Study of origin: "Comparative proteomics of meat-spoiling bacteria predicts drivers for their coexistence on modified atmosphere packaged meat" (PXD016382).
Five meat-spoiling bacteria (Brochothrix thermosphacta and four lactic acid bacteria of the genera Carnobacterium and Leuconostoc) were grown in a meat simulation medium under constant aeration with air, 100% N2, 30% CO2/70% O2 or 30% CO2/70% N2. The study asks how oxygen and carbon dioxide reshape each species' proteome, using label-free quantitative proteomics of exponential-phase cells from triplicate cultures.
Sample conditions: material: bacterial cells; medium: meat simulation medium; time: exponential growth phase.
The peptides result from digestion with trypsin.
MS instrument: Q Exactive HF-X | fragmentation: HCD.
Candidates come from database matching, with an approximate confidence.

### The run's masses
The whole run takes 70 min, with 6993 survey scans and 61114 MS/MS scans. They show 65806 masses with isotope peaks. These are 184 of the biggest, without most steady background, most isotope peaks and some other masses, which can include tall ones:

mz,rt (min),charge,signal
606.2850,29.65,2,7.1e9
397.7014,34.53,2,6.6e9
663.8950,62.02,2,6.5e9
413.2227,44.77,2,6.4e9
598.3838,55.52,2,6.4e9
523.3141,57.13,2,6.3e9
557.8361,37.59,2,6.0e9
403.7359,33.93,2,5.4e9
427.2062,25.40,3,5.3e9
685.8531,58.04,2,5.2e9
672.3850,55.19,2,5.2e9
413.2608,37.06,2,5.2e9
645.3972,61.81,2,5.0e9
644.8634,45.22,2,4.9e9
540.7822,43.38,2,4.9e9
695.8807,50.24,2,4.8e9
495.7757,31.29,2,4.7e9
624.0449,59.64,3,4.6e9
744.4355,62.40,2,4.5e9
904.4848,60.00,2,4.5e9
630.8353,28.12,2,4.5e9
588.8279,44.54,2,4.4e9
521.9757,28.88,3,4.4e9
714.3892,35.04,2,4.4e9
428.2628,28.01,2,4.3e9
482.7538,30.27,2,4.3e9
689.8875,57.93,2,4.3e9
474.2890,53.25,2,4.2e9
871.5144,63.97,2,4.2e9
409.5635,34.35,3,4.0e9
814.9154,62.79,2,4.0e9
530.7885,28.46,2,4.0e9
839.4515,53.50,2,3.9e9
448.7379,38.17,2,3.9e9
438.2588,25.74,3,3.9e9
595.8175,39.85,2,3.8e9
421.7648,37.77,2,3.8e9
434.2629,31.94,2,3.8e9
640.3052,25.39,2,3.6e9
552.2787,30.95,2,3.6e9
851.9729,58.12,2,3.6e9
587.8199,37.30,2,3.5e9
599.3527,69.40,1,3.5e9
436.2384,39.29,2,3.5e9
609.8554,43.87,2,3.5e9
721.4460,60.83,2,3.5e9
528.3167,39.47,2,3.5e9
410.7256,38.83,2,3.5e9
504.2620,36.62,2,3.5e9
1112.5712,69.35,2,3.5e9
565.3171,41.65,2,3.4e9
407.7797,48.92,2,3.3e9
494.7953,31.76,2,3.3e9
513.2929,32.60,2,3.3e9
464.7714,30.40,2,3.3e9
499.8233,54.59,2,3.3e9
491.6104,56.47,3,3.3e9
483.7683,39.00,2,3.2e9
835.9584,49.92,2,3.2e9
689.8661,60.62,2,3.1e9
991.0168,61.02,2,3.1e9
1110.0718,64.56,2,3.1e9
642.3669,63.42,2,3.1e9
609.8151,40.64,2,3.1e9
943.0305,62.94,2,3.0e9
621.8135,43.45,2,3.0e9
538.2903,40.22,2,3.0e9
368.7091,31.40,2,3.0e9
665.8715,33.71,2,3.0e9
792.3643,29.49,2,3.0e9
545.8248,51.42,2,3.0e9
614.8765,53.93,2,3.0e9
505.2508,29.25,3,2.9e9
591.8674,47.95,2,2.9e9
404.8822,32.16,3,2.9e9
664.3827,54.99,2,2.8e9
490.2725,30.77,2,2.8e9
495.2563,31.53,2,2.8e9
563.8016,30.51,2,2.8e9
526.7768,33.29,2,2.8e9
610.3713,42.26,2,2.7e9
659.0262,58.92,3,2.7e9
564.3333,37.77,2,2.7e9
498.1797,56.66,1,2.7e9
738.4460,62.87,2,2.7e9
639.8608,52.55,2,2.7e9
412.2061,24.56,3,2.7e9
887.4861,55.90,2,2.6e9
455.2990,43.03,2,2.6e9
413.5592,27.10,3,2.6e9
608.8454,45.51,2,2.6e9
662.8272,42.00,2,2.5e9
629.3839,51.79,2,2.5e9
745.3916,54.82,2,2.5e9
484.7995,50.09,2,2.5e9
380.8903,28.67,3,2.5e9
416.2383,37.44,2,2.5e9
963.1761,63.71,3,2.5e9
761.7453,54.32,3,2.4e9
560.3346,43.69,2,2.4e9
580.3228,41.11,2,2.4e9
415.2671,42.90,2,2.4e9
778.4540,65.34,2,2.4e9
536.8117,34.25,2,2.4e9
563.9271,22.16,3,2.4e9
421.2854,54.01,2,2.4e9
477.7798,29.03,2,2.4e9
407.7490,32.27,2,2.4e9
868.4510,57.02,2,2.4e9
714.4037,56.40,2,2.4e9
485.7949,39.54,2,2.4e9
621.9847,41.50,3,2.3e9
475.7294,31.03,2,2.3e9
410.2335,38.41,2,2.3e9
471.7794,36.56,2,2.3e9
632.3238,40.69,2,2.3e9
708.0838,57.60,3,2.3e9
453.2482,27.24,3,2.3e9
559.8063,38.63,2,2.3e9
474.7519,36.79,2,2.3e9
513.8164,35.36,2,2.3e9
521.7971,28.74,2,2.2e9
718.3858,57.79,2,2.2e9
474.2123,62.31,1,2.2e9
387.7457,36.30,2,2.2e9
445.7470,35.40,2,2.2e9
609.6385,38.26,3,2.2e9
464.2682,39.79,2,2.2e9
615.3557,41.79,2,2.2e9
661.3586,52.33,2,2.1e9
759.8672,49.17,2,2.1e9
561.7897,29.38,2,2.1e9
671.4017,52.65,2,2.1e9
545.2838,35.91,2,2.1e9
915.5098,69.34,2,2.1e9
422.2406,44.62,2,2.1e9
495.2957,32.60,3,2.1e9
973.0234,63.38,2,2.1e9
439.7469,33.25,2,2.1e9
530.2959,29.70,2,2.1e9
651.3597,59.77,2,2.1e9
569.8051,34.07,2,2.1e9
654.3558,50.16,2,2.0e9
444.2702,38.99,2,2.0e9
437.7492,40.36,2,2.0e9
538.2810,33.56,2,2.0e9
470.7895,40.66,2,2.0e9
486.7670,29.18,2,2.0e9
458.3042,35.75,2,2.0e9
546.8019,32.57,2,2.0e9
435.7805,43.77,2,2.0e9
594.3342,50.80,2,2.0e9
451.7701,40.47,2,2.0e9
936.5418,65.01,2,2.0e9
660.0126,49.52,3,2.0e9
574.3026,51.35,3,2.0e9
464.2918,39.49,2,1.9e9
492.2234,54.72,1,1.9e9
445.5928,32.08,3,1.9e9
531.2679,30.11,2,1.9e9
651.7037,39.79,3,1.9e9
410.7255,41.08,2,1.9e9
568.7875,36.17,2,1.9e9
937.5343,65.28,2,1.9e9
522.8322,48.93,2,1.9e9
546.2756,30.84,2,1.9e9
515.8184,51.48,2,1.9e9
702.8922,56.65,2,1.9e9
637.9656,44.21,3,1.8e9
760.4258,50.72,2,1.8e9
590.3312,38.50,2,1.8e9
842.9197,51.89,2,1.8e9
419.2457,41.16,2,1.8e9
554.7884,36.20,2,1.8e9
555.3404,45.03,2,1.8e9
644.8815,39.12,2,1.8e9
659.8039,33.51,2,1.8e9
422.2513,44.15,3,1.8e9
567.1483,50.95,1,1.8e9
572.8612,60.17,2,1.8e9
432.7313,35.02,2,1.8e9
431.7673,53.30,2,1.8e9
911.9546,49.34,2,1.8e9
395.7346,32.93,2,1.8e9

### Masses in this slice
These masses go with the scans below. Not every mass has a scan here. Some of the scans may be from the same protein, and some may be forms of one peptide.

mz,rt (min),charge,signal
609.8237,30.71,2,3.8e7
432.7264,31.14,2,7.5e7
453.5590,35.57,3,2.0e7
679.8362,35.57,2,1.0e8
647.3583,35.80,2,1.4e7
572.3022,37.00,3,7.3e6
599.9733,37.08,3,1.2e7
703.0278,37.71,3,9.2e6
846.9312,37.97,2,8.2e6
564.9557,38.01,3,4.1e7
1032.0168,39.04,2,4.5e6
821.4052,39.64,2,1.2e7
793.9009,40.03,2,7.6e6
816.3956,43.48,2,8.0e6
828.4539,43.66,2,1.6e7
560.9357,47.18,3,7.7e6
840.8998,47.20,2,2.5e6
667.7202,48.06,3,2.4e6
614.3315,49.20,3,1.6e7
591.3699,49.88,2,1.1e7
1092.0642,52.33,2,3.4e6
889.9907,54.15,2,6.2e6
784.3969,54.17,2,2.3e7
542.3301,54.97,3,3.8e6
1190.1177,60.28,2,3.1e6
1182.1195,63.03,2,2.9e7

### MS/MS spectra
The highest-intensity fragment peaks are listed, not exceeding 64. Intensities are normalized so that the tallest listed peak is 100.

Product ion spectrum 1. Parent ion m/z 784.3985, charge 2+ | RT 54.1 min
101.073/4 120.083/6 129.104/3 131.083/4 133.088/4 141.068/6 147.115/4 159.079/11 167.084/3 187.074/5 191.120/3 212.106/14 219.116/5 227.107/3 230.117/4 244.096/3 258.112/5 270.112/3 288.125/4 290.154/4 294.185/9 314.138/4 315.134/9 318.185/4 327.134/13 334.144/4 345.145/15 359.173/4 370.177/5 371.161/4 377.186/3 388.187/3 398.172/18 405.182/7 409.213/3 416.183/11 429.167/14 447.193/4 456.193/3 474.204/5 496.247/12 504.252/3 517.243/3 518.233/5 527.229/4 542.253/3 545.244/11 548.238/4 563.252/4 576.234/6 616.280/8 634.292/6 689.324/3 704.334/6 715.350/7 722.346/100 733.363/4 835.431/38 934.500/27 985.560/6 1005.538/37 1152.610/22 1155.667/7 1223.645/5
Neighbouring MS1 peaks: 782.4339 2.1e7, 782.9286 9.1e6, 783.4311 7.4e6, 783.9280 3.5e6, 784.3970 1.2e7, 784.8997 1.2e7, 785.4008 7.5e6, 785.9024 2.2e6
Fragment ions:
* 147.115 = y1
* 294.185 = y2
* 409.213 = y3
* 496.247 = y4
* 722.346 = y6
* 835.431 = y7
* 934.500 = y8
* 1005.538 = y9
* 1152.610 = y10
* 1223.645 = y11
* 159.079 = b2
* 230.117 = b3
* 345.145 = b4
* 416.183 = b5
* 563.252 = b6
* 634.292 = b7
* 733.363 = b8
* 129.104 = y1-H2O
* 704.334 = y6-H2O
* 141.068 = b2-H2O
* 212.106 = b3-H2O
* 327.134 = b4-H2O
* 398.172 = b5-H2O
* 545.244 = b6-H2O
* 616.280 = b7-H2O
* 715.350 = b8-H2O
* 131.083 = a2
* 388.187 = a5
* 187.074 = AD internal
* 191.120 = AF-CO internal
* 219.116 = AF internal
* 227.107 = PE internal
* 258.112 = ADA internal
* 270.112 = TAD-H2O internal
* 288.125 = TAD internal
* 290.154 = AFA internal
* 314.138 = PES internal
* 318.185 = FAV internal
* 334.144 = DAF internal
* 405.182 = ADAF internal
* 429.167 = PESD internal
* 576.234 = PESDF internal
* 120.083 = imm. F
Suggested sequence: GTADAFAVIPESDFK
Assignment confidence: confident
Source protein: ABC transporter permease (CKN69_01445, A0A7Z8G6W0)

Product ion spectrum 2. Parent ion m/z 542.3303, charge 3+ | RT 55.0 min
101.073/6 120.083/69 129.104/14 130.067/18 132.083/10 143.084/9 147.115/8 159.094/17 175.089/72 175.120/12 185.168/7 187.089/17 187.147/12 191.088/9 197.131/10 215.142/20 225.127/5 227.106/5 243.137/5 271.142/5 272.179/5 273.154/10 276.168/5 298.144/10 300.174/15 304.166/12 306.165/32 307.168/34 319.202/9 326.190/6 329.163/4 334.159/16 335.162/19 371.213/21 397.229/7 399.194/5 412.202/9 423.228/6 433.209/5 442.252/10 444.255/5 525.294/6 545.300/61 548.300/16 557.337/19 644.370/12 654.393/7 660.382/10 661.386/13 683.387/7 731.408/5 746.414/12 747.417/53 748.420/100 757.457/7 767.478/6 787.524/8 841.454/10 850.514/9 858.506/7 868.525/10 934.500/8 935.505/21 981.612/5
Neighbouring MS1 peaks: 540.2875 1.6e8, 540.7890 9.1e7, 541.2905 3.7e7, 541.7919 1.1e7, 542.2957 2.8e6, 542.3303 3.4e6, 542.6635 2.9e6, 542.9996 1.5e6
Fragment ions:
* 147.115 = y1
* 319.202 = y3
* 545.300 = y5
* 273.154 = y5^2+
* 644.370 = y6
* 757.457 = y7
* 858.506 = y8
* 444.255 = b4
* 557.337 = b5
* 654.393 = b6
* 767.478 = b7
* 868.525 = b8
* 981.612 = b9
* 129.104 = y1-H2O
* 298.144 = b3-H2O
* 850.514 = b8-H2O
Suggested sequence: DSLKIPITLVPEATK
Assignment confidence: confident
Source protein: ABC transporter permease (CKN69_01445, A0A7Z8G6W0)

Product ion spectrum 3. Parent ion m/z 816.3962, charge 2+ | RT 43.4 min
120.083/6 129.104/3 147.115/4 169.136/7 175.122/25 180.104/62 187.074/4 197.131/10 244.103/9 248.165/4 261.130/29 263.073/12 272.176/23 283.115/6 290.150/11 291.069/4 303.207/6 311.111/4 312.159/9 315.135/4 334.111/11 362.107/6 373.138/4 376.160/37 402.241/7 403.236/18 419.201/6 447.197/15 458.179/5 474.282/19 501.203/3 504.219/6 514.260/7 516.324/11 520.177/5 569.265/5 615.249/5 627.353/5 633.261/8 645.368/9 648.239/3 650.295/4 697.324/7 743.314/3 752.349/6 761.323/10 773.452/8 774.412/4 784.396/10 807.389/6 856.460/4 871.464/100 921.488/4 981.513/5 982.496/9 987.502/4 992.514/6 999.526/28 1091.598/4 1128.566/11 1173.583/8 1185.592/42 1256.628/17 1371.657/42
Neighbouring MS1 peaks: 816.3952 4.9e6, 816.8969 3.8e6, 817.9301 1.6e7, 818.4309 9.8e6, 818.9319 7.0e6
Fragment ions:
* 175.122 = y1
* 290.150 = y2
* 403.236 = y3
* 516.324 = y4
* 645.368 = y5
* 774.412 = y6
* 871.464 = y7
* 999.526 = y8
* 1128.566 = y9
* 1185.592 = y10
* 1256.628 = y11
* 1371.657 = y12
* 261.130 = b2
* 376.160 = b3
* 447.197 = b4
* 504.219 = b5
* 633.261 = b6
* 761.323 = b7
* 627.353 = y5-H2O
* 981.513 = y8-H2O
* 982.496 = y8-NH3
* 197.131 = b2-CH4SO
* 312.159 = b3-CH4SO
* 569.265 = b6-CH4SO
* 615.249 = b6-H2O
* 697.324 = b7-CH4SO
* 743.314 = b7-H2O
* 419.201 = a4
* 784.396 = prec-CH4SO^2+
* 807.389 = prec-H2O^2+
* 187.074 = DA internal
* 263.073 = M[Oxidation]D internal
* 315.135 = GEQ internal
* 334.111 = M[Oxidation]DA internal
* 373.138 = DAGE internal
Suggested sequence: LM[Oxidation]DAGEQPEEILDR
Assignment confidence: confident
Source protein: 33 kDa chaperonin (hslO, A0A5F0MN35)

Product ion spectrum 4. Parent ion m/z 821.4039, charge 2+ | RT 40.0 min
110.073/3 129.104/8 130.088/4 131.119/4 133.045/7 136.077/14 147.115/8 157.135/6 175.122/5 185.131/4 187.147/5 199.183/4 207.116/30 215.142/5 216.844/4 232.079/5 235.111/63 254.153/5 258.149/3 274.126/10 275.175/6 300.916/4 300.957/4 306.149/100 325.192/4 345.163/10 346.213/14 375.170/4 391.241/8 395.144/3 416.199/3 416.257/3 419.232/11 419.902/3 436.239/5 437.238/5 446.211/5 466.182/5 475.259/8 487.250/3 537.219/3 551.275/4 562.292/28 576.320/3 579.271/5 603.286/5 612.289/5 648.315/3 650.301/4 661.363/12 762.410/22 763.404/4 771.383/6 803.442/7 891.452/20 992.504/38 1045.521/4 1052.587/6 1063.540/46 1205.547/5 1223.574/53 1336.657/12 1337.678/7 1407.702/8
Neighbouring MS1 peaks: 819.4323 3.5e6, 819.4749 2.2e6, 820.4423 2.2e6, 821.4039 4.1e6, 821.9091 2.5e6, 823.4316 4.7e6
Fragment ions:
* 147.115 = y1
* 275.175 = y2
* 346.213 = y3
* 475.259 = y4
* 562.292 = y5
* 661.363 = y6
* 762.410 = y7
* 891.452 = y8
* 992.504 = y9
* 1063.540 = y10
* 1223.574 = y11
* 612.289 = y11^2+
* 1336.657 = y12
* 1407.702 = y13
* 235.111 = b2
* 306.149 = b3
* 419.232 = b4
* 579.271 = b5
* 650.301 = b6
* 129.104 = y1-H2O
* 130.088 = y1-NH3
* 258.149 = y2-NH3
* 1045.521 = y10-H2O
* 1205.547 = y11-H2O
* 603.286 = y11-H2O^2+
* 207.116 = a2
* 391.241 = a4
* 551.275 = a5
* 157.135 = AL-CO internal
* 185.131 = AL internal
* 232.079 = C[Carbamidomethyl]A internal
* 274.126 = LC[Carbamidomethyl] internal
* 345.163 = ALC[Carbamidomethyl] internal
* 416.199 = ALC[Carbamidomethyl]A internal
* 446.211 = LC[Carbamidomethyl]AT internal
* 133.045 = imm. C(cam)
* 136.077 = imm. Y
Suggested sequence: AYALC[Carbamidomethyl]ATETVSEAQK
Assignment confidence: confident
Source protein: 33 kDa chaperonin (hslO, A0A5F0MN35)

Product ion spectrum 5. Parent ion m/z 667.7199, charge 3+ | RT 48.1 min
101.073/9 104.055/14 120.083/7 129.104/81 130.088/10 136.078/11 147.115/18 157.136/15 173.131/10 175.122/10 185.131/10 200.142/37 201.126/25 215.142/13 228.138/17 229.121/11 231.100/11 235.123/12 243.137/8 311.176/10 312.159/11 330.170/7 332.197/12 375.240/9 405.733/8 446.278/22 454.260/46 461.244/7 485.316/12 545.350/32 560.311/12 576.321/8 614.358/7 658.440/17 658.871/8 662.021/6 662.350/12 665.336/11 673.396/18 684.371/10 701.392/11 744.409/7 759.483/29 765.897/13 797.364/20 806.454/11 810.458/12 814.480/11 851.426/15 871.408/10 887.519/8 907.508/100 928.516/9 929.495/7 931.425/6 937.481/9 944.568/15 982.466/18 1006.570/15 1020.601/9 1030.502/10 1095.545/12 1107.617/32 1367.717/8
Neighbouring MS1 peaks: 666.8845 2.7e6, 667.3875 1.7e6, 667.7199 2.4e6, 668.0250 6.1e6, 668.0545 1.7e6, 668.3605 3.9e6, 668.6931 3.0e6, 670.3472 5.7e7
Fragment ions:
* 175.122 = y1
* 375.240 = y3
* 446.278 = y4
* 545.350 = y5
* 658.440 = y6
* 759.483 = y7
* 944.568 = y9
* 200.142 = b2
* 485.316 = b5
* 614.358 = b6
* 701.392 = b7
* 814.480 = b8
* 928.516 = b9
* 806.454 = y15-NH3^2+
* 684.371 = b7-NH3
* 673.396 = a7
* 312.159 = IES-H2O internal
* 330.170 = IES internal
* 101.073 = imm. Q
Suggested sequence: KATAIESINQGQTLVASIR isolated at M+1
Assignment confidence: confident
Source protein: ABC transporter permease (CKN69_01445, A0A7Z8G6W0)

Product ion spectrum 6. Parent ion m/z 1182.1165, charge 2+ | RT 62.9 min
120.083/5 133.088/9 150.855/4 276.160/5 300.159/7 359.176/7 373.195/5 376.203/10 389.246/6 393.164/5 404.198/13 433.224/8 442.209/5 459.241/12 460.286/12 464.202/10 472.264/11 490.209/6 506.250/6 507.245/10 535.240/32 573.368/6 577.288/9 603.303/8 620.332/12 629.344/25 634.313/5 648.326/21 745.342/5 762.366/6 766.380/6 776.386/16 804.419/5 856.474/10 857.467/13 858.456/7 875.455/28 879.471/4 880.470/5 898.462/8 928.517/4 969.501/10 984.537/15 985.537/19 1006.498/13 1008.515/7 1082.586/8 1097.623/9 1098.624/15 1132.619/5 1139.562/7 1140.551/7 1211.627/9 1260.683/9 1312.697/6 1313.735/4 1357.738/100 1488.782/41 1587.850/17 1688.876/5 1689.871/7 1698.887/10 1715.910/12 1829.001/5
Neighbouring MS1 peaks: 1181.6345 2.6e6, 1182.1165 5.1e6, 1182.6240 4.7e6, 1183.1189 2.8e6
Fragment ions:
* 276.160 = y2
* 389.246 = y3
* 460.286 = y4
* 573.368 = y5
* 1132.619 = y10
* 1260.683 = y12
* 1357.738 = y13
* 1488.782 = y14
* 1587.850 = y15
* 1715.910 = y16
* 858.456 = y16^2+
* 1829.001 = y17
* 404.198 = b5
* 535.240 = b6
* 648.326 = b7
* 776.386 = b8
* 875.455 = b9
* 1006.498 = b10
* 1698.887 = y16-NH3
* 376.203 = a5
* 507.245 = a6
* 620.332 = a7
* 373.195 = MIQ internal
* 393.164 = GGFM internal
* 472.264 = MIQV internal
* 120.083 = imm. F
Suggested sequence: AAGGFMIQVMPGATDETLLAIEK
Assignment confidence: confident
Source protein: 33 kDa chaperonin (hslO, A0A5F0MN35)

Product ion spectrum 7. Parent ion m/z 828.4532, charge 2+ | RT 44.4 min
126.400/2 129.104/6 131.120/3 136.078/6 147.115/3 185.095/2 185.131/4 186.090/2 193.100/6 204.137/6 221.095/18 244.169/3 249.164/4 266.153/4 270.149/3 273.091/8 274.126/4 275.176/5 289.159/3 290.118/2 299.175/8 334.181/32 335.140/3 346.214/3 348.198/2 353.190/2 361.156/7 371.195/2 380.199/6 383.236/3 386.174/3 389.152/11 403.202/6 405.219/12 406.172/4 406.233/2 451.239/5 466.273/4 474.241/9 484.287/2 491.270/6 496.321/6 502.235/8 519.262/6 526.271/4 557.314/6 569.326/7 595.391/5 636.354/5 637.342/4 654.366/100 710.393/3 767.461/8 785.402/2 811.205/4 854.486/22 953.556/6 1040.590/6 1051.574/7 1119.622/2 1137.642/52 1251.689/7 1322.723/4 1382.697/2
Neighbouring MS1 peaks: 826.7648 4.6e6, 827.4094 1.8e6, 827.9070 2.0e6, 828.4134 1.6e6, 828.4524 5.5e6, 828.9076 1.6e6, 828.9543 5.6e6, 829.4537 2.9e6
Fragment ions:
* 147.115 = y1
* 204.137 = y2
* 275.176 = y3
* 346.214 = y4
* 557.314 = y6
* 654.366 = y7
* 854.486 = y9
* 953.556 = y10
* 1040.590 = y11
* 1137.642 = y12
* 569.326 = y12^2+
* 1251.689 = y13
* 1322.723 = y14
* 221.095 = b2
* 334.181 = b3
* 405.219 = b4
* 519.262 = b5
* 129.104 = y1-H2O
* 637.342 = y7-NH3
* 1119.622 = y12-H2O
* 502.235 = b5-NH3
* 785.402 = b8-NH3
* 193.100 = a2
* 491.270 = a5
* 185.095 = PS internal
* 185.131 = IA internal
* 186.090 = AN internal
* 299.175 = IAN internal
* 348.198 = YIA internal
* 371.195 = PSVS internal
* 380.199 = PPNA internal
* 451.239 = PPNAA internal
* 484.287 = PSVSL internal
* 136.078 = imm. Y
Suggested sequence: GYIANPSVSLPPNAAGK
Assignment confidence: confident
Source protein: 33 kDa chaperonin (hslO, A0A5F0MN35)

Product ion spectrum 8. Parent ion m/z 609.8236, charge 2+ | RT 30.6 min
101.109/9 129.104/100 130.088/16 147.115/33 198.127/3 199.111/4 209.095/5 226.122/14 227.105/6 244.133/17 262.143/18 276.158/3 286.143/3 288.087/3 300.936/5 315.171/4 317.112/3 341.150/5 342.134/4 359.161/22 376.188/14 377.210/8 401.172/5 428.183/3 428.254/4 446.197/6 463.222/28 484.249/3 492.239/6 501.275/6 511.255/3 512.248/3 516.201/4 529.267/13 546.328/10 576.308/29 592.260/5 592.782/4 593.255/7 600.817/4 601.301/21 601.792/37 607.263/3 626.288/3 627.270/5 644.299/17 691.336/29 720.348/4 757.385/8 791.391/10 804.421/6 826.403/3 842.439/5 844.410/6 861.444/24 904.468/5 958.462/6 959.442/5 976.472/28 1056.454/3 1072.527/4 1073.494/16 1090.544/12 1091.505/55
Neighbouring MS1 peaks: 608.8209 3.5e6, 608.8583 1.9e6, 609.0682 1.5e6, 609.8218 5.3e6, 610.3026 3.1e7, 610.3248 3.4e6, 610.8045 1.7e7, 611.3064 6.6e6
Fragment ions:
* 147.115 = y1
* 276.158 = y2
* 377.210 = y3
* 492.239 = y4
* 607.263 = y5
* 720.348 = y6
* 791.391 = y7
* 904.468 = y8
* 1090.544 = y10
* 315.171 = b3
* 428.254 = b4
* 842.439 = b8
* 1072.527 = b10
* 129.104 = y1-H2O
* 130.088 = y1-NH3
* 1073.494 = y10-NH3
* 101.109 = a1
* 600.817 = prec-H2O^2+
* 601.301 = prec-NH3^2+
Suggested sequence: KGEIALDDTEK
Assignment confidence: confident
Source protein: ABC transporter permease (CKN69_01445, A0A7Z8G6W0)

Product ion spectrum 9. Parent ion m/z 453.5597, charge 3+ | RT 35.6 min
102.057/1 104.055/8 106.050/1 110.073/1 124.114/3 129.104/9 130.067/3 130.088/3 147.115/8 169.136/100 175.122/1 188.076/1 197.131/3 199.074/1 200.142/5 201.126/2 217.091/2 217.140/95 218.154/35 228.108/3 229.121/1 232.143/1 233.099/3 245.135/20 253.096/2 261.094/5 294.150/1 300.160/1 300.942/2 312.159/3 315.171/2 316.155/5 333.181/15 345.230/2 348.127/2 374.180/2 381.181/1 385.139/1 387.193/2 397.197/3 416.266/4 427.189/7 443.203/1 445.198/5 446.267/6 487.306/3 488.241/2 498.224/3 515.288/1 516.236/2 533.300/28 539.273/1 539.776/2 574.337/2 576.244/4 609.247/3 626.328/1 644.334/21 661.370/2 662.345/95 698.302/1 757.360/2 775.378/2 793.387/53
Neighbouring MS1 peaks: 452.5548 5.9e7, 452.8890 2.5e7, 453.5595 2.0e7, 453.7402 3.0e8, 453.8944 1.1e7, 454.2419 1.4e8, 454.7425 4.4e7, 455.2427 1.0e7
Fragment ions:
* 175.122 = y1
* 232.143 = y2
* 345.230 = y3
* 416.266 = y4
* 487.306 = y5
* 574.337 = y6
* 661.370 = y7
* 253.096 = b2
* 698.302 = b6
* 644.334 = y7-NH3
* 609.247 = b5-H2O
* 110.073 = imm. H
Suggested sequence: HDTWSASSAALGR
Assignment confidence: probable
Source protein: 33 kDa chaperonin (hslO, A0A5F0MN35)
Probably mixed in: LMESLDAK/2 at m/z 453.74, with y1 147.115, y2 218.154, b2 245.135, y3 333.181, b3 374.180, y4 446.267, y5 533.300, y6 662.345, y7 793.387

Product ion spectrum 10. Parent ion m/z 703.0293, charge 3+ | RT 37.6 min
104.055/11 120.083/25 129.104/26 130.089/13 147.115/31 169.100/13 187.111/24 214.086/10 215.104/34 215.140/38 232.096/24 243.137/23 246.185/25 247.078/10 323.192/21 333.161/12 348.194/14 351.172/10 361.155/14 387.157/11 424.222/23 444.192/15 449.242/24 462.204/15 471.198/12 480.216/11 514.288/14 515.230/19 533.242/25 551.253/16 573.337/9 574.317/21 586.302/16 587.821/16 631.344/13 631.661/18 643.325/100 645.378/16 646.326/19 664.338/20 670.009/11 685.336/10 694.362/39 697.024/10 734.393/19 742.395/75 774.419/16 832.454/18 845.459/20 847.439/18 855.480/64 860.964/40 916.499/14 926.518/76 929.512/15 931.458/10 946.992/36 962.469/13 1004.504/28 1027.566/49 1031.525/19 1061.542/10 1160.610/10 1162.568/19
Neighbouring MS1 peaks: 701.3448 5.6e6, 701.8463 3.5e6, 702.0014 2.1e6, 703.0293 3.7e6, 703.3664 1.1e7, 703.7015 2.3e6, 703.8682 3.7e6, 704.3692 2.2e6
Fragment ions:
* 147.115 = y1
* 246.185 = y2
* 645.378 = y6
* 323.192 = y6^2+
* 847.439 = y8
* 424.222 = y8^2+
* 962.469 = y9
* 1061.542 = y10
* 1160.610 = y11
* 734.393 = y14^2+
* 832.454 = y16^2+
* 860.964 = y17^2+
* 946.992 = y19^2+
* 631.661 = y19^3+
* 1004.504 = y20^2+
* 670.009 = y20^3+
* 215.104 = b2
* 387.157 = b4
* 931.458 = b19^2+
* 129.104 = y1-H2O
* 130.089 = y1-NH3
* 742.395 = y7-H2O
* 187.111 = a2
* 697.024 = prec-H2O^3+
Suggested sequence: VDGDGPVGHIVVDSN[Deamidated]GRGEVK
Assignment confidence: confident
Source protein: 33 kDa chaperonin (hslO, A0A5F0MN35)

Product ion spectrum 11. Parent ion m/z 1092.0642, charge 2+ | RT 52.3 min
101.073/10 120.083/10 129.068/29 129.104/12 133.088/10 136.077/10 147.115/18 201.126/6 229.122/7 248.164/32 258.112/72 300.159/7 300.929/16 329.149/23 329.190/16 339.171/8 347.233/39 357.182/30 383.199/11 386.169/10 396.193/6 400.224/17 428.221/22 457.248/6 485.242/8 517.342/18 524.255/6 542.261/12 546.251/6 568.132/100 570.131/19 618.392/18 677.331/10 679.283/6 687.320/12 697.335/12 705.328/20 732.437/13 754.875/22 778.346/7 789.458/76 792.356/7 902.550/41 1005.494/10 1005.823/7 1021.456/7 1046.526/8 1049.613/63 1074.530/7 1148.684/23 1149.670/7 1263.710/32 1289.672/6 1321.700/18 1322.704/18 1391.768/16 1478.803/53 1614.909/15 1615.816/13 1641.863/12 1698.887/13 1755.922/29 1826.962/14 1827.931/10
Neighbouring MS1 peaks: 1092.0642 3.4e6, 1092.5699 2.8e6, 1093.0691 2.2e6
Fragment ions:
* 147.115 = y1
* 248.164 = y2
* 347.233 = y3
* 517.342 = y5
* 618.392 = y6
* 732.437 = y7
* 789.458 = y8
* 902.550 = y9
* 1049.613 = y10
* 1148.684 = y11
* 1263.710 = y12
* 1391.768 = y13
* 1478.803 = y14
* 1641.863 = y15
* 1698.887 = y16
* 1755.922 = y17
* 1826.962 = y18
* 129.068 = b2
* 258.112 = b3
* 357.182 = b4
* 428.221 = b5
* 485.242 = b6
* 542.261 = b7
* 705.328 = b8
* 792.356 = b9
* 129.104 = y1-H2O
* 339.171 = b4-H2O
* 524.255 = b7-H2O
* 687.320 = b8-H2O
* 101.073 = a2
* 400.224 = a5
* 457.248 = a6
* 677.331 = a8
* 201.126 = VT internal
* 229.122 = EV internal
* 300.159 = AEV internal
* 120.083 = imm. F
* 136.077 = imm. Y
Suggested sequence: GAEVAGGYSQDVFLGNTGIVTK
Assignment confidence: confident
Source protein: ABC transporter permease (CKN69_01445, A0A7Z8G6W0)

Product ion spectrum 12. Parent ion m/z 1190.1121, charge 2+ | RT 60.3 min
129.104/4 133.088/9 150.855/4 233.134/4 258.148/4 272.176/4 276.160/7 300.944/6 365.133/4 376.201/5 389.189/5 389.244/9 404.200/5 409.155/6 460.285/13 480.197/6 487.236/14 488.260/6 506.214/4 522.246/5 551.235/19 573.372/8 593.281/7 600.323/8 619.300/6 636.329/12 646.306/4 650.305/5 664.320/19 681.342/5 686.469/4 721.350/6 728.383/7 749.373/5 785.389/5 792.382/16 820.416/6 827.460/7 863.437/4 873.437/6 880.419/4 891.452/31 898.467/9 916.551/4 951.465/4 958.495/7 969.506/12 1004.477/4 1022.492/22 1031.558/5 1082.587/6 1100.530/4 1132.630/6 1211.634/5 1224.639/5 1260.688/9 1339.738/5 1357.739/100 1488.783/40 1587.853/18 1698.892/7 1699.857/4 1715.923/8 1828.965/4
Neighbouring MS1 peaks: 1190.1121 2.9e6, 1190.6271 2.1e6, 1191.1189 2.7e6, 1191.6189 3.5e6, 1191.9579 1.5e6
Compared with scan 6, the neutral mass is about 15.99 Da heavier. The peaks in common include scan 6's y4, y5, y10, y12, y13, y14, y15 and y16. Moved by the same mass: scan 6's b6 to 551.235, b7 to 664.320, b8 to 792.382, b9 to 891.452, b10 to 1022.492.
Fragment ions:
* 276.160 = y2
* 389.244 = y3
* 460.285 = y4
* 573.372 = y5
* 916.551 = y8
* 1132.630 = y10
* 1260.688 = y12
* 1357.739 = y13
* 1488.783 = y14
* 1587.853 = y15
* 1715.923 = y16
* 404.200 = b5
* 551.235 = b6
* 664.320 = b7
* 792.382 = b8
* 891.452 = b9
* 1022.492 = b10
* 129.104 = y1-H2O
* 258.148 = y2-H2O
* 1339.738 = y13-H2O
* 1698.892 = y16-NH3
* 487.236 = b6-CH4SO
* 600.323 = b7-CH4SO
* 646.306 = b7-H2O
* 728.383 = b8-CH4SO
* 873.437 = b9-H2O
* 958.495 = b10-CH4SO
* 1004.477 = b10-H2O
* 376.201 = a5
* 636.329 = a7
* 389.189 = M[Oxidation]IQ internal
* 488.260 = M[Oxidation]IQV internal
Suggested sequence: AAGGFM[Oxidation]IQVMPGATDETLLAIEK
Assignment confidence: probable
Source protein: 33 kDa chaperonin (hslO, A0A5F0MN35)

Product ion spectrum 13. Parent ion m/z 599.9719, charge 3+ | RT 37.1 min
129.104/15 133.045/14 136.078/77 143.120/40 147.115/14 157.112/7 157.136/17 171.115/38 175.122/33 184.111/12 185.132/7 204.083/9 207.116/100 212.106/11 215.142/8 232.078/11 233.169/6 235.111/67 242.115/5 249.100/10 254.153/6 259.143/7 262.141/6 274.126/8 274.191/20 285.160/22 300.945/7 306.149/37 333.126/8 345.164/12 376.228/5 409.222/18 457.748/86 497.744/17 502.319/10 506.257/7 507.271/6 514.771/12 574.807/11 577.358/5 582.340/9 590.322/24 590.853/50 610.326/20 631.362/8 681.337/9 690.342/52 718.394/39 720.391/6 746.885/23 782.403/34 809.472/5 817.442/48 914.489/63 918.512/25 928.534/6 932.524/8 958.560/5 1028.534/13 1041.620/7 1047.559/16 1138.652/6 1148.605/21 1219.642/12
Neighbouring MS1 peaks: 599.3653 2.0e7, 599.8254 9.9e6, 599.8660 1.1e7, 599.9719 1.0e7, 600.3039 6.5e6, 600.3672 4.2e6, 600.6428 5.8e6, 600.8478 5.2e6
Compared with scan 4, this peptide measures about 156.10 Da heavier. Shared peaks include scan 4's b2 and b3. Moved by the same mass: scan 4's y3 to 502.319 (y4 here), y4 to 631.362 (y5 here), y5 to 718.394 (y6 here), y7 to 918.512 (y8 here), y8 to 1047.559 (y9 here).
Fragment ions:
* 175.122 = y1
* 502.319 = y4
* 631.362 = y5
* 718.394 = y6
* 918.512 = y8
* 1047.559 = y9
* 1148.605 = y10
* 574.807 = y10^2+
* 1219.642 = y11
* 610.326 = y11^2+
* 690.342 = y12^2+
* 746.885 = y13^2+
* 782.403 = y14^2+
* 235.111 = b2
* 306.149 = b3
* 157.112 = y1-H2O
* 681.337 = y12-H2O^2+
* 207.116 = a2
* 157.136 = AL-CO internal
* 185.132 = AL internal
* 204.083 = C[Carbamidomethyl]A-CO internal
* 232.078 = C[Carbamidomethyl]A internal
* 274.126 = LC[Carbamidomethyl] internal
* 333.126 = C[Carbamidomethyl]AT internal
* 345.164 = ALC[Carbamidomethyl] internal
* 133.045 = imm. C(cam)
* 136.078 = imm. Y
Suggested sequence: AYALC[Carbamidomethyl]ATETVSEAQKR
Assignment confidence: confident
Source protein: 33 kDa chaperonin (hslO, A0A5F0MN35)

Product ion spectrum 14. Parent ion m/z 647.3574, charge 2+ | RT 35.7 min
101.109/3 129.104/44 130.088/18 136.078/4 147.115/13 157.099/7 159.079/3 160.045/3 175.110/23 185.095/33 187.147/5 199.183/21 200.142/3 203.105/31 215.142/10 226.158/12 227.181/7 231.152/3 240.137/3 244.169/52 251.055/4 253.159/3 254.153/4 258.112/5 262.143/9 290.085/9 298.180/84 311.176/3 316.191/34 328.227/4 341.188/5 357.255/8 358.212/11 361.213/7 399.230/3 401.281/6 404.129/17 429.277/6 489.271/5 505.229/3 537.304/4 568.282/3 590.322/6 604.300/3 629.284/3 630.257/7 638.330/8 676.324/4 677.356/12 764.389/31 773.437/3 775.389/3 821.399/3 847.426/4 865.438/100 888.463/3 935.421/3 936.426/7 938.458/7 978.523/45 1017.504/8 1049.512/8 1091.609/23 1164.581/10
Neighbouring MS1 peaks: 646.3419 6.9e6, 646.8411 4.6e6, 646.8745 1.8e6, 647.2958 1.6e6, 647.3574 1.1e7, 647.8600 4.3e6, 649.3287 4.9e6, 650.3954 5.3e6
Fragment ions:
* 147.115 = y1
* 262.143 = y2
* 361.213 = y3
* 489.271 = y4
* 590.322 = y5
* 677.356 = y6
* 764.389 = y7
* 865.438 = y8
* 978.523 = y9
* 1091.609 = y10
* 203.105 = b2
* 316.191 = b3
* 429.277 = b4
* 129.104 = y1-H2O
* 130.088 = y1-NH3
* 847.426 = y8-H2O
* 537.304 = y10-H2O^2+
* 185.095 = b2-H2O
* 298.180 = b3-H2O
* 175.110 = a2
* 401.281 = a4
* 187.147 = TL-CO internal
* 199.183 = LI-CO internal
* 215.142 = TL internal
* 227.181 = LI internal
* 328.227 = TLI internal
* 101.109 = imm. K
Suggested sequence: TTLITSSTQVDK
Assignment confidence: confident
Source protein: ABC transporter permease (CKN69_01445, A0A7Z8G6W0)

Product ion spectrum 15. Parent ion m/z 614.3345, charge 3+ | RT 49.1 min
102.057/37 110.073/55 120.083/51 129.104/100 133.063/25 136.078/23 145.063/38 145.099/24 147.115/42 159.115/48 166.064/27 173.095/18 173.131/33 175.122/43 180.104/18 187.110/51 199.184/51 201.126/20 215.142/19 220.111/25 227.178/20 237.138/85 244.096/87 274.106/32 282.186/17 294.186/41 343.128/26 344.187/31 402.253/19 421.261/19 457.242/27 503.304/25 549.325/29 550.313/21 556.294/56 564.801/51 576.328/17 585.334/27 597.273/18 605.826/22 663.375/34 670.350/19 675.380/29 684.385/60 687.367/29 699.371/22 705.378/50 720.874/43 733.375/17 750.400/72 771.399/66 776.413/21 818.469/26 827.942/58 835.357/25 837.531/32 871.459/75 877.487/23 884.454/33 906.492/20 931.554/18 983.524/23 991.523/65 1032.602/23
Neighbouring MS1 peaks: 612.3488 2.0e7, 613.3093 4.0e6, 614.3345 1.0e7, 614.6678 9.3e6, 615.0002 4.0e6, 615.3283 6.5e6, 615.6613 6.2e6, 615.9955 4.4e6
Fragment ions:
* 147.115 = y1
* 294.186 = y2
* 605.826 = y11^2+
* 670.350 = y12^2+
* 720.874 = y13^2+
* 771.399 = y14^2+
* 827.942 = y15^2+
* 871.459 = y16^2+
* 187.110 = b2
* 129.104 = y1-H2O
* 282.186 = b3-H2O
* 457.242 = b9-H2O^2+
* 159.115 = a2
* 102.057 = imm. E
* 120.083 = imm. F
Suggested sequence: VSLTTEGDKTDLTSVFK
Assignment confidence: confident
Source protein: ABC transporter permease (CKN69_01445, A0A7Z8G6W0)

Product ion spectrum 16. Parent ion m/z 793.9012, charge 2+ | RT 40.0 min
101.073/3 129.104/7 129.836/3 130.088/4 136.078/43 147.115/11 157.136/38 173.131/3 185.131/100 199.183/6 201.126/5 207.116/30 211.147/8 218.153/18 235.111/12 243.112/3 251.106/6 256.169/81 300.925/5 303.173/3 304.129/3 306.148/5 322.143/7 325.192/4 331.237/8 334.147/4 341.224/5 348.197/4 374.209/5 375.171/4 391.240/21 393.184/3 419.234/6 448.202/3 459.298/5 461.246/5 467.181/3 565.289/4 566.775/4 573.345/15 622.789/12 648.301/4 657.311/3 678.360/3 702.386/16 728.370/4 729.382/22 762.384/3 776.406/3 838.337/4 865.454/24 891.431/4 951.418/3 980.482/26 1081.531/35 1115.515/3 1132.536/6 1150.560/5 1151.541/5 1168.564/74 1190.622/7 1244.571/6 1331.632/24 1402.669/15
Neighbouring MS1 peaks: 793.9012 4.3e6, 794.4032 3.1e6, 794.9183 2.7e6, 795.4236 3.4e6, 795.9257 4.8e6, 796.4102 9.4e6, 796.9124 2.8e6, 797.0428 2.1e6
Fragment ions:
* 147.115 = y1
* 218.153 = y2
* 331.237 = y3
* 459.298 = y4
* 573.345 = y5
* 702.386 = y6
* 865.454 = y7
* 980.482 = y8
* 1081.531 = y9
* 1168.564 = y10
* 1331.632 = y11
* 1402.669 = y12
* 185.131 = b2
* 256.169 = b3
* 419.234 = b4
* 129.104 = y1-H2O
* 130.088 = y1-NH3
* 201.126 = y2-NH3
* 1150.560 = y10-H2O
* 1151.541 = y10-NH3
* 657.311 = y11-H2O^2+
* 157.136 = a2
* 391.240 = a4
* 207.116 = AY-CO internal
* 235.111 = AY internal
* 243.112 = NQ internal
* 251.106 = YS internal
* 306.148 = AAY internal
* 322.143 = AYS internal
* 393.184 = AAYS internal
* 467.181 = YSTD internal
* 101.073 = imm. Q
* 136.078 = imm. Y
Suggested sequence: LAAYSTDYENQIAK
Assignment confidence: confident
Source protein: ABC transporter permease (CKN69_01445, A0A7Z8G6W0)

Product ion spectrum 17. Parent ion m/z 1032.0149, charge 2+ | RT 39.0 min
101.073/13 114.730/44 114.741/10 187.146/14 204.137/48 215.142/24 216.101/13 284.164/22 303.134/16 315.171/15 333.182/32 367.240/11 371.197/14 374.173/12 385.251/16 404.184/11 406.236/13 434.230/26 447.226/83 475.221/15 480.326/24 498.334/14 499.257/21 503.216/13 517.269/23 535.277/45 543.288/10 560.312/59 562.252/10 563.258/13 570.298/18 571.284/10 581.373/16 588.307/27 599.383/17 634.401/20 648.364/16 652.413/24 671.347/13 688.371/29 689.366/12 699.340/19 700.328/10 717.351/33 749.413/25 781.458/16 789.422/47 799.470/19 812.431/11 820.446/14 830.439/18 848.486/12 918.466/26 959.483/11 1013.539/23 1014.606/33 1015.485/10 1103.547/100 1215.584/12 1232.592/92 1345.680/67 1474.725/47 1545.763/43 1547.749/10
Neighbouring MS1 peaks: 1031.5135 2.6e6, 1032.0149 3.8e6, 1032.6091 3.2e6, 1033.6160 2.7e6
Fragment ions:
* 204.137 = y2
* 333.182 = y3
* 447.226 = y4
* 560.312 = y5
* 688.371 = y6
* 789.422 = y7
* 918.466 = y8
* 1103.547 = y10
* 1232.592 = y11
* 1345.680 = y12
* 1474.725 = y13
* 1545.763 = y14
* 215.142 = b2
* 517.269 = b5
* 588.307 = b6
* 717.351 = b7
* 830.439 = b8
* 959.483 = b9
* 315.171 = y3-H2O
* 543.288 = y5-NH3
* 671.347 = y6-NH3
* 1015.485 = y9-NH3
* 284.164 = b3-H2O
* 371.197 = b4-H2O
* 499.257 = b5-H2O
* 570.298 = b6-H2O
* 571.284 = b6-NH3
* 699.340 = b7-H2O
* 700.328 = b7-NH3
* 812.431 = b8-H2O
* 187.146 = a2
* 216.101 = SQ internal
* 303.134 = SSQ internal
* 374.173 = SSQA internal
* 404.184 = TSSQ internal
* 101.073 = imm. Q
Suggested sequence: LTSSQAELEANETQLNEGK isolated at M+1
Assignment confidence: confident
Source protein: a variant or close relative of ABC transporter permease (CKN69_01445, A0A7Z8G6W0)

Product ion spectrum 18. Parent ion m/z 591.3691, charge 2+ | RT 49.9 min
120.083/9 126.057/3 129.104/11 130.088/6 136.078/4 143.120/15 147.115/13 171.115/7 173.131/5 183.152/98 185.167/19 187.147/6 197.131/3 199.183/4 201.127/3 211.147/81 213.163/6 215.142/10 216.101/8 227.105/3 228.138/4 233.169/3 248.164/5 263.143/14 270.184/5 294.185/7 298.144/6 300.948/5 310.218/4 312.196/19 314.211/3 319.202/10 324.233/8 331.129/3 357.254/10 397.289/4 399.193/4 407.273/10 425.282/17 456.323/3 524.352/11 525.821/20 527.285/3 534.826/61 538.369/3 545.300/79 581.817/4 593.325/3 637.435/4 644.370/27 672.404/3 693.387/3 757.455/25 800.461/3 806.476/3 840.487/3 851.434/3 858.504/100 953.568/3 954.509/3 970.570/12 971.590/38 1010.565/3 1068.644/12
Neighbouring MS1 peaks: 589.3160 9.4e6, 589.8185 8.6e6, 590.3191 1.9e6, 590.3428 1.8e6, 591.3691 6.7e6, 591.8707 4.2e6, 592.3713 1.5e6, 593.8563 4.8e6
Compared with scan 2, this peptide measures about 443.25 Da lighter. The peaks in common include scan 2's y1, y3, y5, y6, y7 and y8. Moved by the same mass: that scan's b6 to 211.147 (b2 here), b7 to 324.233 (b3 here), b8 to 425.282 (b4 here), b9 to 538.369 (b5 here).
Fragment ions:
* 147.115 = y1
* 248.164 = y2
* 319.202 = y3
* 545.300 = y5
* 644.370 = y6
* 757.455 = y7
* 858.504 = y8
* 971.590 = y9
* 1068.644 = y10
* 534.826 = y10^2+
* 211.147 = b2
* 324.233 = b3
* 425.282 = b4
* 538.369 = b5
* 637.435 = b6
* 129.104 = y1-H2O
* 130.088 = y1-NH3
* 527.285 = y5-H2O
* 840.487 = y8-H2O
* 525.821 = y10-H2O^2+
* 407.273 = b4-H2O
* 183.152 = a2
* 397.289 = a4
* 187.147 = IT-CO internal
* 197.131 = VP internal
* 215.142 = IT internal
* 227.105 = PE internal
* 294.185 = PIT-H2O internal
* 298.144 = PEA internal
* 310.218 = LVP internal
* 312.196 = PIT internal
* 314.211 = TLV internal
* 399.193 = PEAT internal
* 524.352 = PITLV internal
Suggested sequence: IPITLVPEATK
Assignment confidence: confident
Source protein: ABC transporter permease (CKN69_01445, A0A7Z8G6W0)
Probably mixed in: IVGLQTDVPLK/2 at m/z 591.87, with b2 213.163, b3 270.184, y3 357.254, y4 456.323, y6 672.404, y7 800.461, y9 970.570

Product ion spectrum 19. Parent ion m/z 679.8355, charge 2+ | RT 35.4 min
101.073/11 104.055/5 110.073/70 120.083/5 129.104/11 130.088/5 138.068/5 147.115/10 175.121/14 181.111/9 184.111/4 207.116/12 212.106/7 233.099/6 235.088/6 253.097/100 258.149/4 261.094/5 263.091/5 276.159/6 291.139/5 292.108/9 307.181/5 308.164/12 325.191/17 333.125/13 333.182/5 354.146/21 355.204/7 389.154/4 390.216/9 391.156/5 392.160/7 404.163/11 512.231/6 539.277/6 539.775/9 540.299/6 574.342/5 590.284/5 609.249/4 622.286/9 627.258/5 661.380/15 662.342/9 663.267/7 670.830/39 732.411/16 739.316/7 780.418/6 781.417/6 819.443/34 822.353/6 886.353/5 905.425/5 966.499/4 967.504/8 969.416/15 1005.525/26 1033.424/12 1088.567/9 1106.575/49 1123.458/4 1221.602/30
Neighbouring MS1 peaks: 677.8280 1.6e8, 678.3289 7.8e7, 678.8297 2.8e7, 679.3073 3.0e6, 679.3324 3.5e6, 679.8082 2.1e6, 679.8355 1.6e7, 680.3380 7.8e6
The same neutral mass as scan 9, at another charge and at about the same time. The peaks in common include scan 9's b2, y1 and y6.
Fragment ions:
* 175.121 = y1
* 574.342 = y6
* 732.411 = y8
* 819.443 = y9
* 1005.525 = y10
* 1106.575 = y11
* 1221.602 = y12
* 253.097 = b2
* 354.146 = b3
* 627.258 = b5
* 1088.567 = y11-H2O
* 235.088 = b2-H2O
* 609.249 = b5-H2O
* 670.830 = prec-H2O^2+
* 110.073 = imm. H
Suggested sequence: HDTWSASSAALGR
Assignment confidence: confident
Source protein: 33 kDa chaperonin (hslO, A0A5F0MN35)

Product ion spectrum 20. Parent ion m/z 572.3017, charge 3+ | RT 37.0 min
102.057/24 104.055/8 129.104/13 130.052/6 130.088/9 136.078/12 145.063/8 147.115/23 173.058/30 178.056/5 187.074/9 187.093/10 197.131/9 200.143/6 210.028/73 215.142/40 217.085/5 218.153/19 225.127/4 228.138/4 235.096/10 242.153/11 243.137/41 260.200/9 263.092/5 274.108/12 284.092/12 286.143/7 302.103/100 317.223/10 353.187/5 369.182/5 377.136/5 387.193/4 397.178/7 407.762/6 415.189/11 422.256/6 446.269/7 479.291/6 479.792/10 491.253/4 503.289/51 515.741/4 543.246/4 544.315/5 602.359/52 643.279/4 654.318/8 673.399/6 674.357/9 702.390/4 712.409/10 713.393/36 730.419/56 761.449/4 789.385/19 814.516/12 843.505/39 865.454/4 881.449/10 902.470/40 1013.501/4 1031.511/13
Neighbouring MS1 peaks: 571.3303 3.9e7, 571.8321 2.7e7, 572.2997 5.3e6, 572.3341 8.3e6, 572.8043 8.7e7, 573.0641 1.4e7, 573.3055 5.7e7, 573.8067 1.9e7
Relative to scan 16, this peptide measures about 128.10 Da heavier. The peaks in common include that scan's y1, y2, y6 and y7.
Fragment ions:
* 147.115 = y1
* 218.153 = y2
* 702.390 = y6
* 865.454 = y7
* 1013.501 = b9
* 129.104 = y1-H2O
* 130.088 = y1-NH3
* 200.143 = y2-H2O
* 102.057 = imm. E
* 136.078 = imm. Y
Suggested sequence: KLAAYSTDYENQIAK
Assignment confidence: likely
Source protein: ABC transporter permease (CKN69_01445, A0A7Z8G6W0), if the peptide is right
Probably mixed in: MMNIYSEQK/2 at m/z 572.27, with b2 263.092, b3 377.136, y4 491.253, y5 654.318, y7 881.449

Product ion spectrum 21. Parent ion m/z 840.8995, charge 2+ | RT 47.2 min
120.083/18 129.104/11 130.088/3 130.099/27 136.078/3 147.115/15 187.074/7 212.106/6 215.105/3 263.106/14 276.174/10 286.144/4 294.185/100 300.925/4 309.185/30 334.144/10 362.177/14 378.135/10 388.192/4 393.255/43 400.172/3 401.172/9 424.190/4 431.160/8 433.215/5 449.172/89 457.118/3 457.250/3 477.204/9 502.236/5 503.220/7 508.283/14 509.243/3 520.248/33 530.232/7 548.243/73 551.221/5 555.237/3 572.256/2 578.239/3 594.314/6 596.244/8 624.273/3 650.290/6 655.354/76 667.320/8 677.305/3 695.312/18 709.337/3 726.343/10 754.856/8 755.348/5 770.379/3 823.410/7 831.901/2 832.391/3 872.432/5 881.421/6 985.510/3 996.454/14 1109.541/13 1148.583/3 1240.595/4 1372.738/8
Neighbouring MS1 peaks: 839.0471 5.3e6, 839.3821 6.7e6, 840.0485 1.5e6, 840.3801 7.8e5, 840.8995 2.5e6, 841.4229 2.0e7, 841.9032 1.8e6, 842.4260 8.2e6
Fragment ions:
* 147.115 = y1
* 294.185 = y2
* 457.250 = y3
* 594.314 = y4
* 709.337 = y5
* 881.421 = y7
* 996.454 = y8
* 1109.541 = y9
* 1240.595 = y10
* 726.343 = y12^2+
* 754.856 = y13^2+
* 572.256 = b6
* 129.104 = y1-H2O
* 130.088 = y1-NH3
* 276.174 = y2-H2O
* 212.106 = b3-H2O
* 424.190 = b5-NH3
* 831.901 = prec-H2O^2+
* 832.391 = prec-NH3^2+
* 400.172 = GPNM internal
* 120.083 = imm. F
* 136.078 = imm. Y
Suggested sequence: ATGPNMIDTADHYFK
Assignment confidence: confident
Source protein: ABC transporter permease (CKN69_01445, A0A7Z8G6W0)

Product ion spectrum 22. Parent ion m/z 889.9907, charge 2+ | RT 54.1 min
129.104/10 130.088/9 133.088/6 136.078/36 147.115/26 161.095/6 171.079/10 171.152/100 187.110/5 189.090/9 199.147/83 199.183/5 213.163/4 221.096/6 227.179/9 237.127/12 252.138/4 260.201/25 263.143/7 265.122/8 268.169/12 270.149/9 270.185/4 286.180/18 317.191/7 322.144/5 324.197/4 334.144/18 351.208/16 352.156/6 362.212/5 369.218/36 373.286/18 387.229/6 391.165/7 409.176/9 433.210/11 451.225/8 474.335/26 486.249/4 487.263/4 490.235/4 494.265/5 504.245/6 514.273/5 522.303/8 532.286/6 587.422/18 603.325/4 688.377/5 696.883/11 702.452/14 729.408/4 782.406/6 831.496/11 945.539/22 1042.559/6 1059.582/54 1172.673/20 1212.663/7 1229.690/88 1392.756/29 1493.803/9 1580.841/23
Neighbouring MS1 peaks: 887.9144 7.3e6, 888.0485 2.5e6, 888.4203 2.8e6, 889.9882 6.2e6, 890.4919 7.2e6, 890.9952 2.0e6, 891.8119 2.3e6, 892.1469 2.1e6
Fragment ions:
* 147.115 = y1
* 260.201 = y2
* 373.286 = y3
* 474.335 = y4
* 587.422 = y5
* 702.452 = y6
* 831.496 = y7
* 945.539 = y8
* 1059.582 = y9
* 1172.673 = y10
* 1229.690 = y11
* 1392.756 = y12
* 696.883 = y12^2+
* 1493.803 = y13
* 1580.841 = y14
* 199.147 = b2
* 286.180 = b3
* 387.229 = b4
* 129.104 = y1-H2O
* 130.088 = y1-NH3
* 1042.559 = y9-NH3
* 1212.663 = y11-NH3
* 782.406 = y14-NH3^2+
* 268.169 = b3-H2O
* 369.218 = b4-H2O
* 532.286 = b5-H2O
* 171.152 = a2
* 161.095 = ST-CO internal
* 171.079 = ST-H2O internal
* 187.110 = VS internal
* 189.090 = ST internal
* 199.183 = LL-CO internal
* 221.096 = YG internal
* 227.179 = LL internal
* 237.127 = TY-CO internal
* 265.122 = TY internal
* 322.144 = TYG internal
* 334.144 = STY-H2O internal
* 352.156 = STY internal
* 409.176 = STYG internal
* 451.225 = VSTY internal
* 136.078 = imm. Y
Suggested sequence: VVSTYGLNNEDLTLLK
Assignment confidence: confident
Source protein: ABC transporter permease (CKN69_01445, A0A7Z8G6W0)

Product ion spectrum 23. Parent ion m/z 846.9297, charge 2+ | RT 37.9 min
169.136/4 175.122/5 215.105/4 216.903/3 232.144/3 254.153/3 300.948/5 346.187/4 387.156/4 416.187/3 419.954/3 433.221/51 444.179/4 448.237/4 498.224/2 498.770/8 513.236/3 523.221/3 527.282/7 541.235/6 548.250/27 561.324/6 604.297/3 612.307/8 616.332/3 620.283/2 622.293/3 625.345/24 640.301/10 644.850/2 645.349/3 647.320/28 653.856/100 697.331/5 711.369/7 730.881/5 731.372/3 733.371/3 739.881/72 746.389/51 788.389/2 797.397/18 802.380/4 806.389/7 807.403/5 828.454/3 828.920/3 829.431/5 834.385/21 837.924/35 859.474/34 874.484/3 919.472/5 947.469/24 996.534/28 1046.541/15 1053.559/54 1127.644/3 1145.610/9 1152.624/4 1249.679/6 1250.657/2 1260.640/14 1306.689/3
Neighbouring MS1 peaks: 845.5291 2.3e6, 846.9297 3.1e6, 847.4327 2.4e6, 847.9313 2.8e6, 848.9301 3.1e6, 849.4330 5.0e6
Compared with scan 10, the neutral mass is about 414.22 Da lighter. Shared peaks include that scan's b2 and b4. Moved by the same mass, divided by the ion's charge: that scan's y8 to 433.221 (y4 here), y9 to 548.250 (y5 here), y10 to 647.320 (y6 here), y11 to 746.389 (y7 here), y14^2+ to 527.282 (y10^2+ here).
Fragment ions:
* 175.122 = y1
* 232.144 = y2
* 346.187 = y3
* 433.221 = y4
* 548.250 = y5
* 647.320 = y6
* 746.389 = y7
* 859.474 = y8
* 996.534 = y9
* 498.770 = y9^2+
* 1053.559 = y10
* 527.282 = y10^2+
* 1152.624 = y11
* 1249.679 = y12
* 625.345 = y12^2+
* 653.856 = y13^2+
* 711.369 = y14^2+
* 739.881 = y15^2+
* 797.397 = y16^2+
* 215.105 = b2
* 387.156 = b4
* 444.179 = b5
* 541.235 = b6
* 640.301 = b7
* 697.331 = b8
* 834.385 = b9
* 947.469 = b10
* 1046.541 = b11
* 1145.610 = b12
* 1260.640 = b13
* 644.850 = y13-H2O^2+
* 645.349 = y13-NH3^2+
* 730.881 = y15-H2O^2+
* 731.372 = y15-NH3^2+
* 788.389 = y16-H2O^2+
* 523.221 = b6-H2O
* 622.293 = b7-H2O
* 513.236 = a6
* 612.307 = a7
* 806.389 = a9
* 919.472 = a10
* 837.924 = prec-H2O^2+
* 254.153 = GPV internal
Suggested sequence: VDGDGPVGHIVVDSNGR
Assignment confidence: confident
Source protein: 33 kDa chaperonin (hslO, A0A5F0MN35)

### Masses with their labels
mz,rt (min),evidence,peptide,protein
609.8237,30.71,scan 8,KGEIALDDTEK,ABC transporter permease (A0A7Z8G6W0)
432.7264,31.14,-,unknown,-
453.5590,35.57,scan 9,HDTWSASSAALGR,hslO
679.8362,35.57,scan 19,HDTWSASSAALGR,hslO
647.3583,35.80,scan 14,TTLITSSTQVDK,ABC transporter permease (A0A7Z8G6W0)
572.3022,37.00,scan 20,KLAAYSTDYENQIAK (uncertain),"ABC transporter permease (A0A7Z8G6W0), if the peptide is right"
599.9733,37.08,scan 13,AYALC[Carbamidomethyl]ATETVSEAQKR,hslO
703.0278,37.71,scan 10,VDGDGPVGHIVVDSN[Deamidated]GRGEVK,hslO
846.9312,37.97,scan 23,VDGDGPVGHIVVDSNGR,hslO
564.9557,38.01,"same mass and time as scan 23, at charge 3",VDGDGPVGHIVVDSNGR,hslO
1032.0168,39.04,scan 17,LTSSQAELEANETQLNEGK isolated at M+1,a variant or close relative of ABC transporter permease (A0A7Z8G6W0)
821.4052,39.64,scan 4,AYALC[Carbamidomethyl]ATETVSEAQK,hslO
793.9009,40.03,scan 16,LAAYSTDYENQIAK,ABC transporter permease (A0A7Z8G6W0)
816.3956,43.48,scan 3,LM[Oxidation]DAGEQPEEILDR,hslO
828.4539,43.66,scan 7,GYIANPSVSLPPNAAGK,hslO
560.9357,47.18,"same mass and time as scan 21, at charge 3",ATGPNMIDTADHYFK,ABC transporter permease (A0A7Z8G6W0)
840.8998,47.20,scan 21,ATGPNMIDTADHYFK,ABC transporter permease (A0A7Z8G6W0)
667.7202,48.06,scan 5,KATAIESINQGQTLVASIR isolated at M+1,ABC transporter permease (A0A7Z8G6W0)
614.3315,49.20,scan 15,VSLTTEGDKTDLTSVFK,ABC transporter permease (A0A7Z8G6W0)
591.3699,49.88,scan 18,IPITLVPEATK,ABC transporter permease (A0A7Z8G6W0)
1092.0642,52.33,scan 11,GAEVAGGYSQDVFLGNTGIVTK,ABC transporter permease (A0A7Z8G6W0)
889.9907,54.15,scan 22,VVSTYGLNNEDLTLLK,ABC transporter permease (A0A7Z8G6W0)
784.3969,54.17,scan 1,GTADAFAVIPESDFK,ABC transporter permease (A0A7Z8G6W0)
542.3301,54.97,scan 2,DSLKIPITLVPEATK,ABC transporter permease (A0A7Z8G6W0)
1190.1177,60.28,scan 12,AAGGFM[Oxidation]IQVMPGATDETLLAIEK,hslO
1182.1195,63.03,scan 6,AAGGFMIQVMPGATDETLLAIEK,hslO

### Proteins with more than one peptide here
- Scans 1, 2, 5, 8, 11, 14, 15, 16, 17, 18, 21 and 22: 12 peptides of ABC transporter permease (CKN69_01445, A0A7Z8G6W0) or of its close relatives. Scan 20 may belong here too.
- Scans 3, 4, 6, 7, 9, 10, 12, 13, 19 and 23: 8 peptides of 33 kDa chaperonin (hslO, A0A5F0MN35). These scans cover residues 17-45, 67-104, 172-194 and 205-218 of its 294 residues.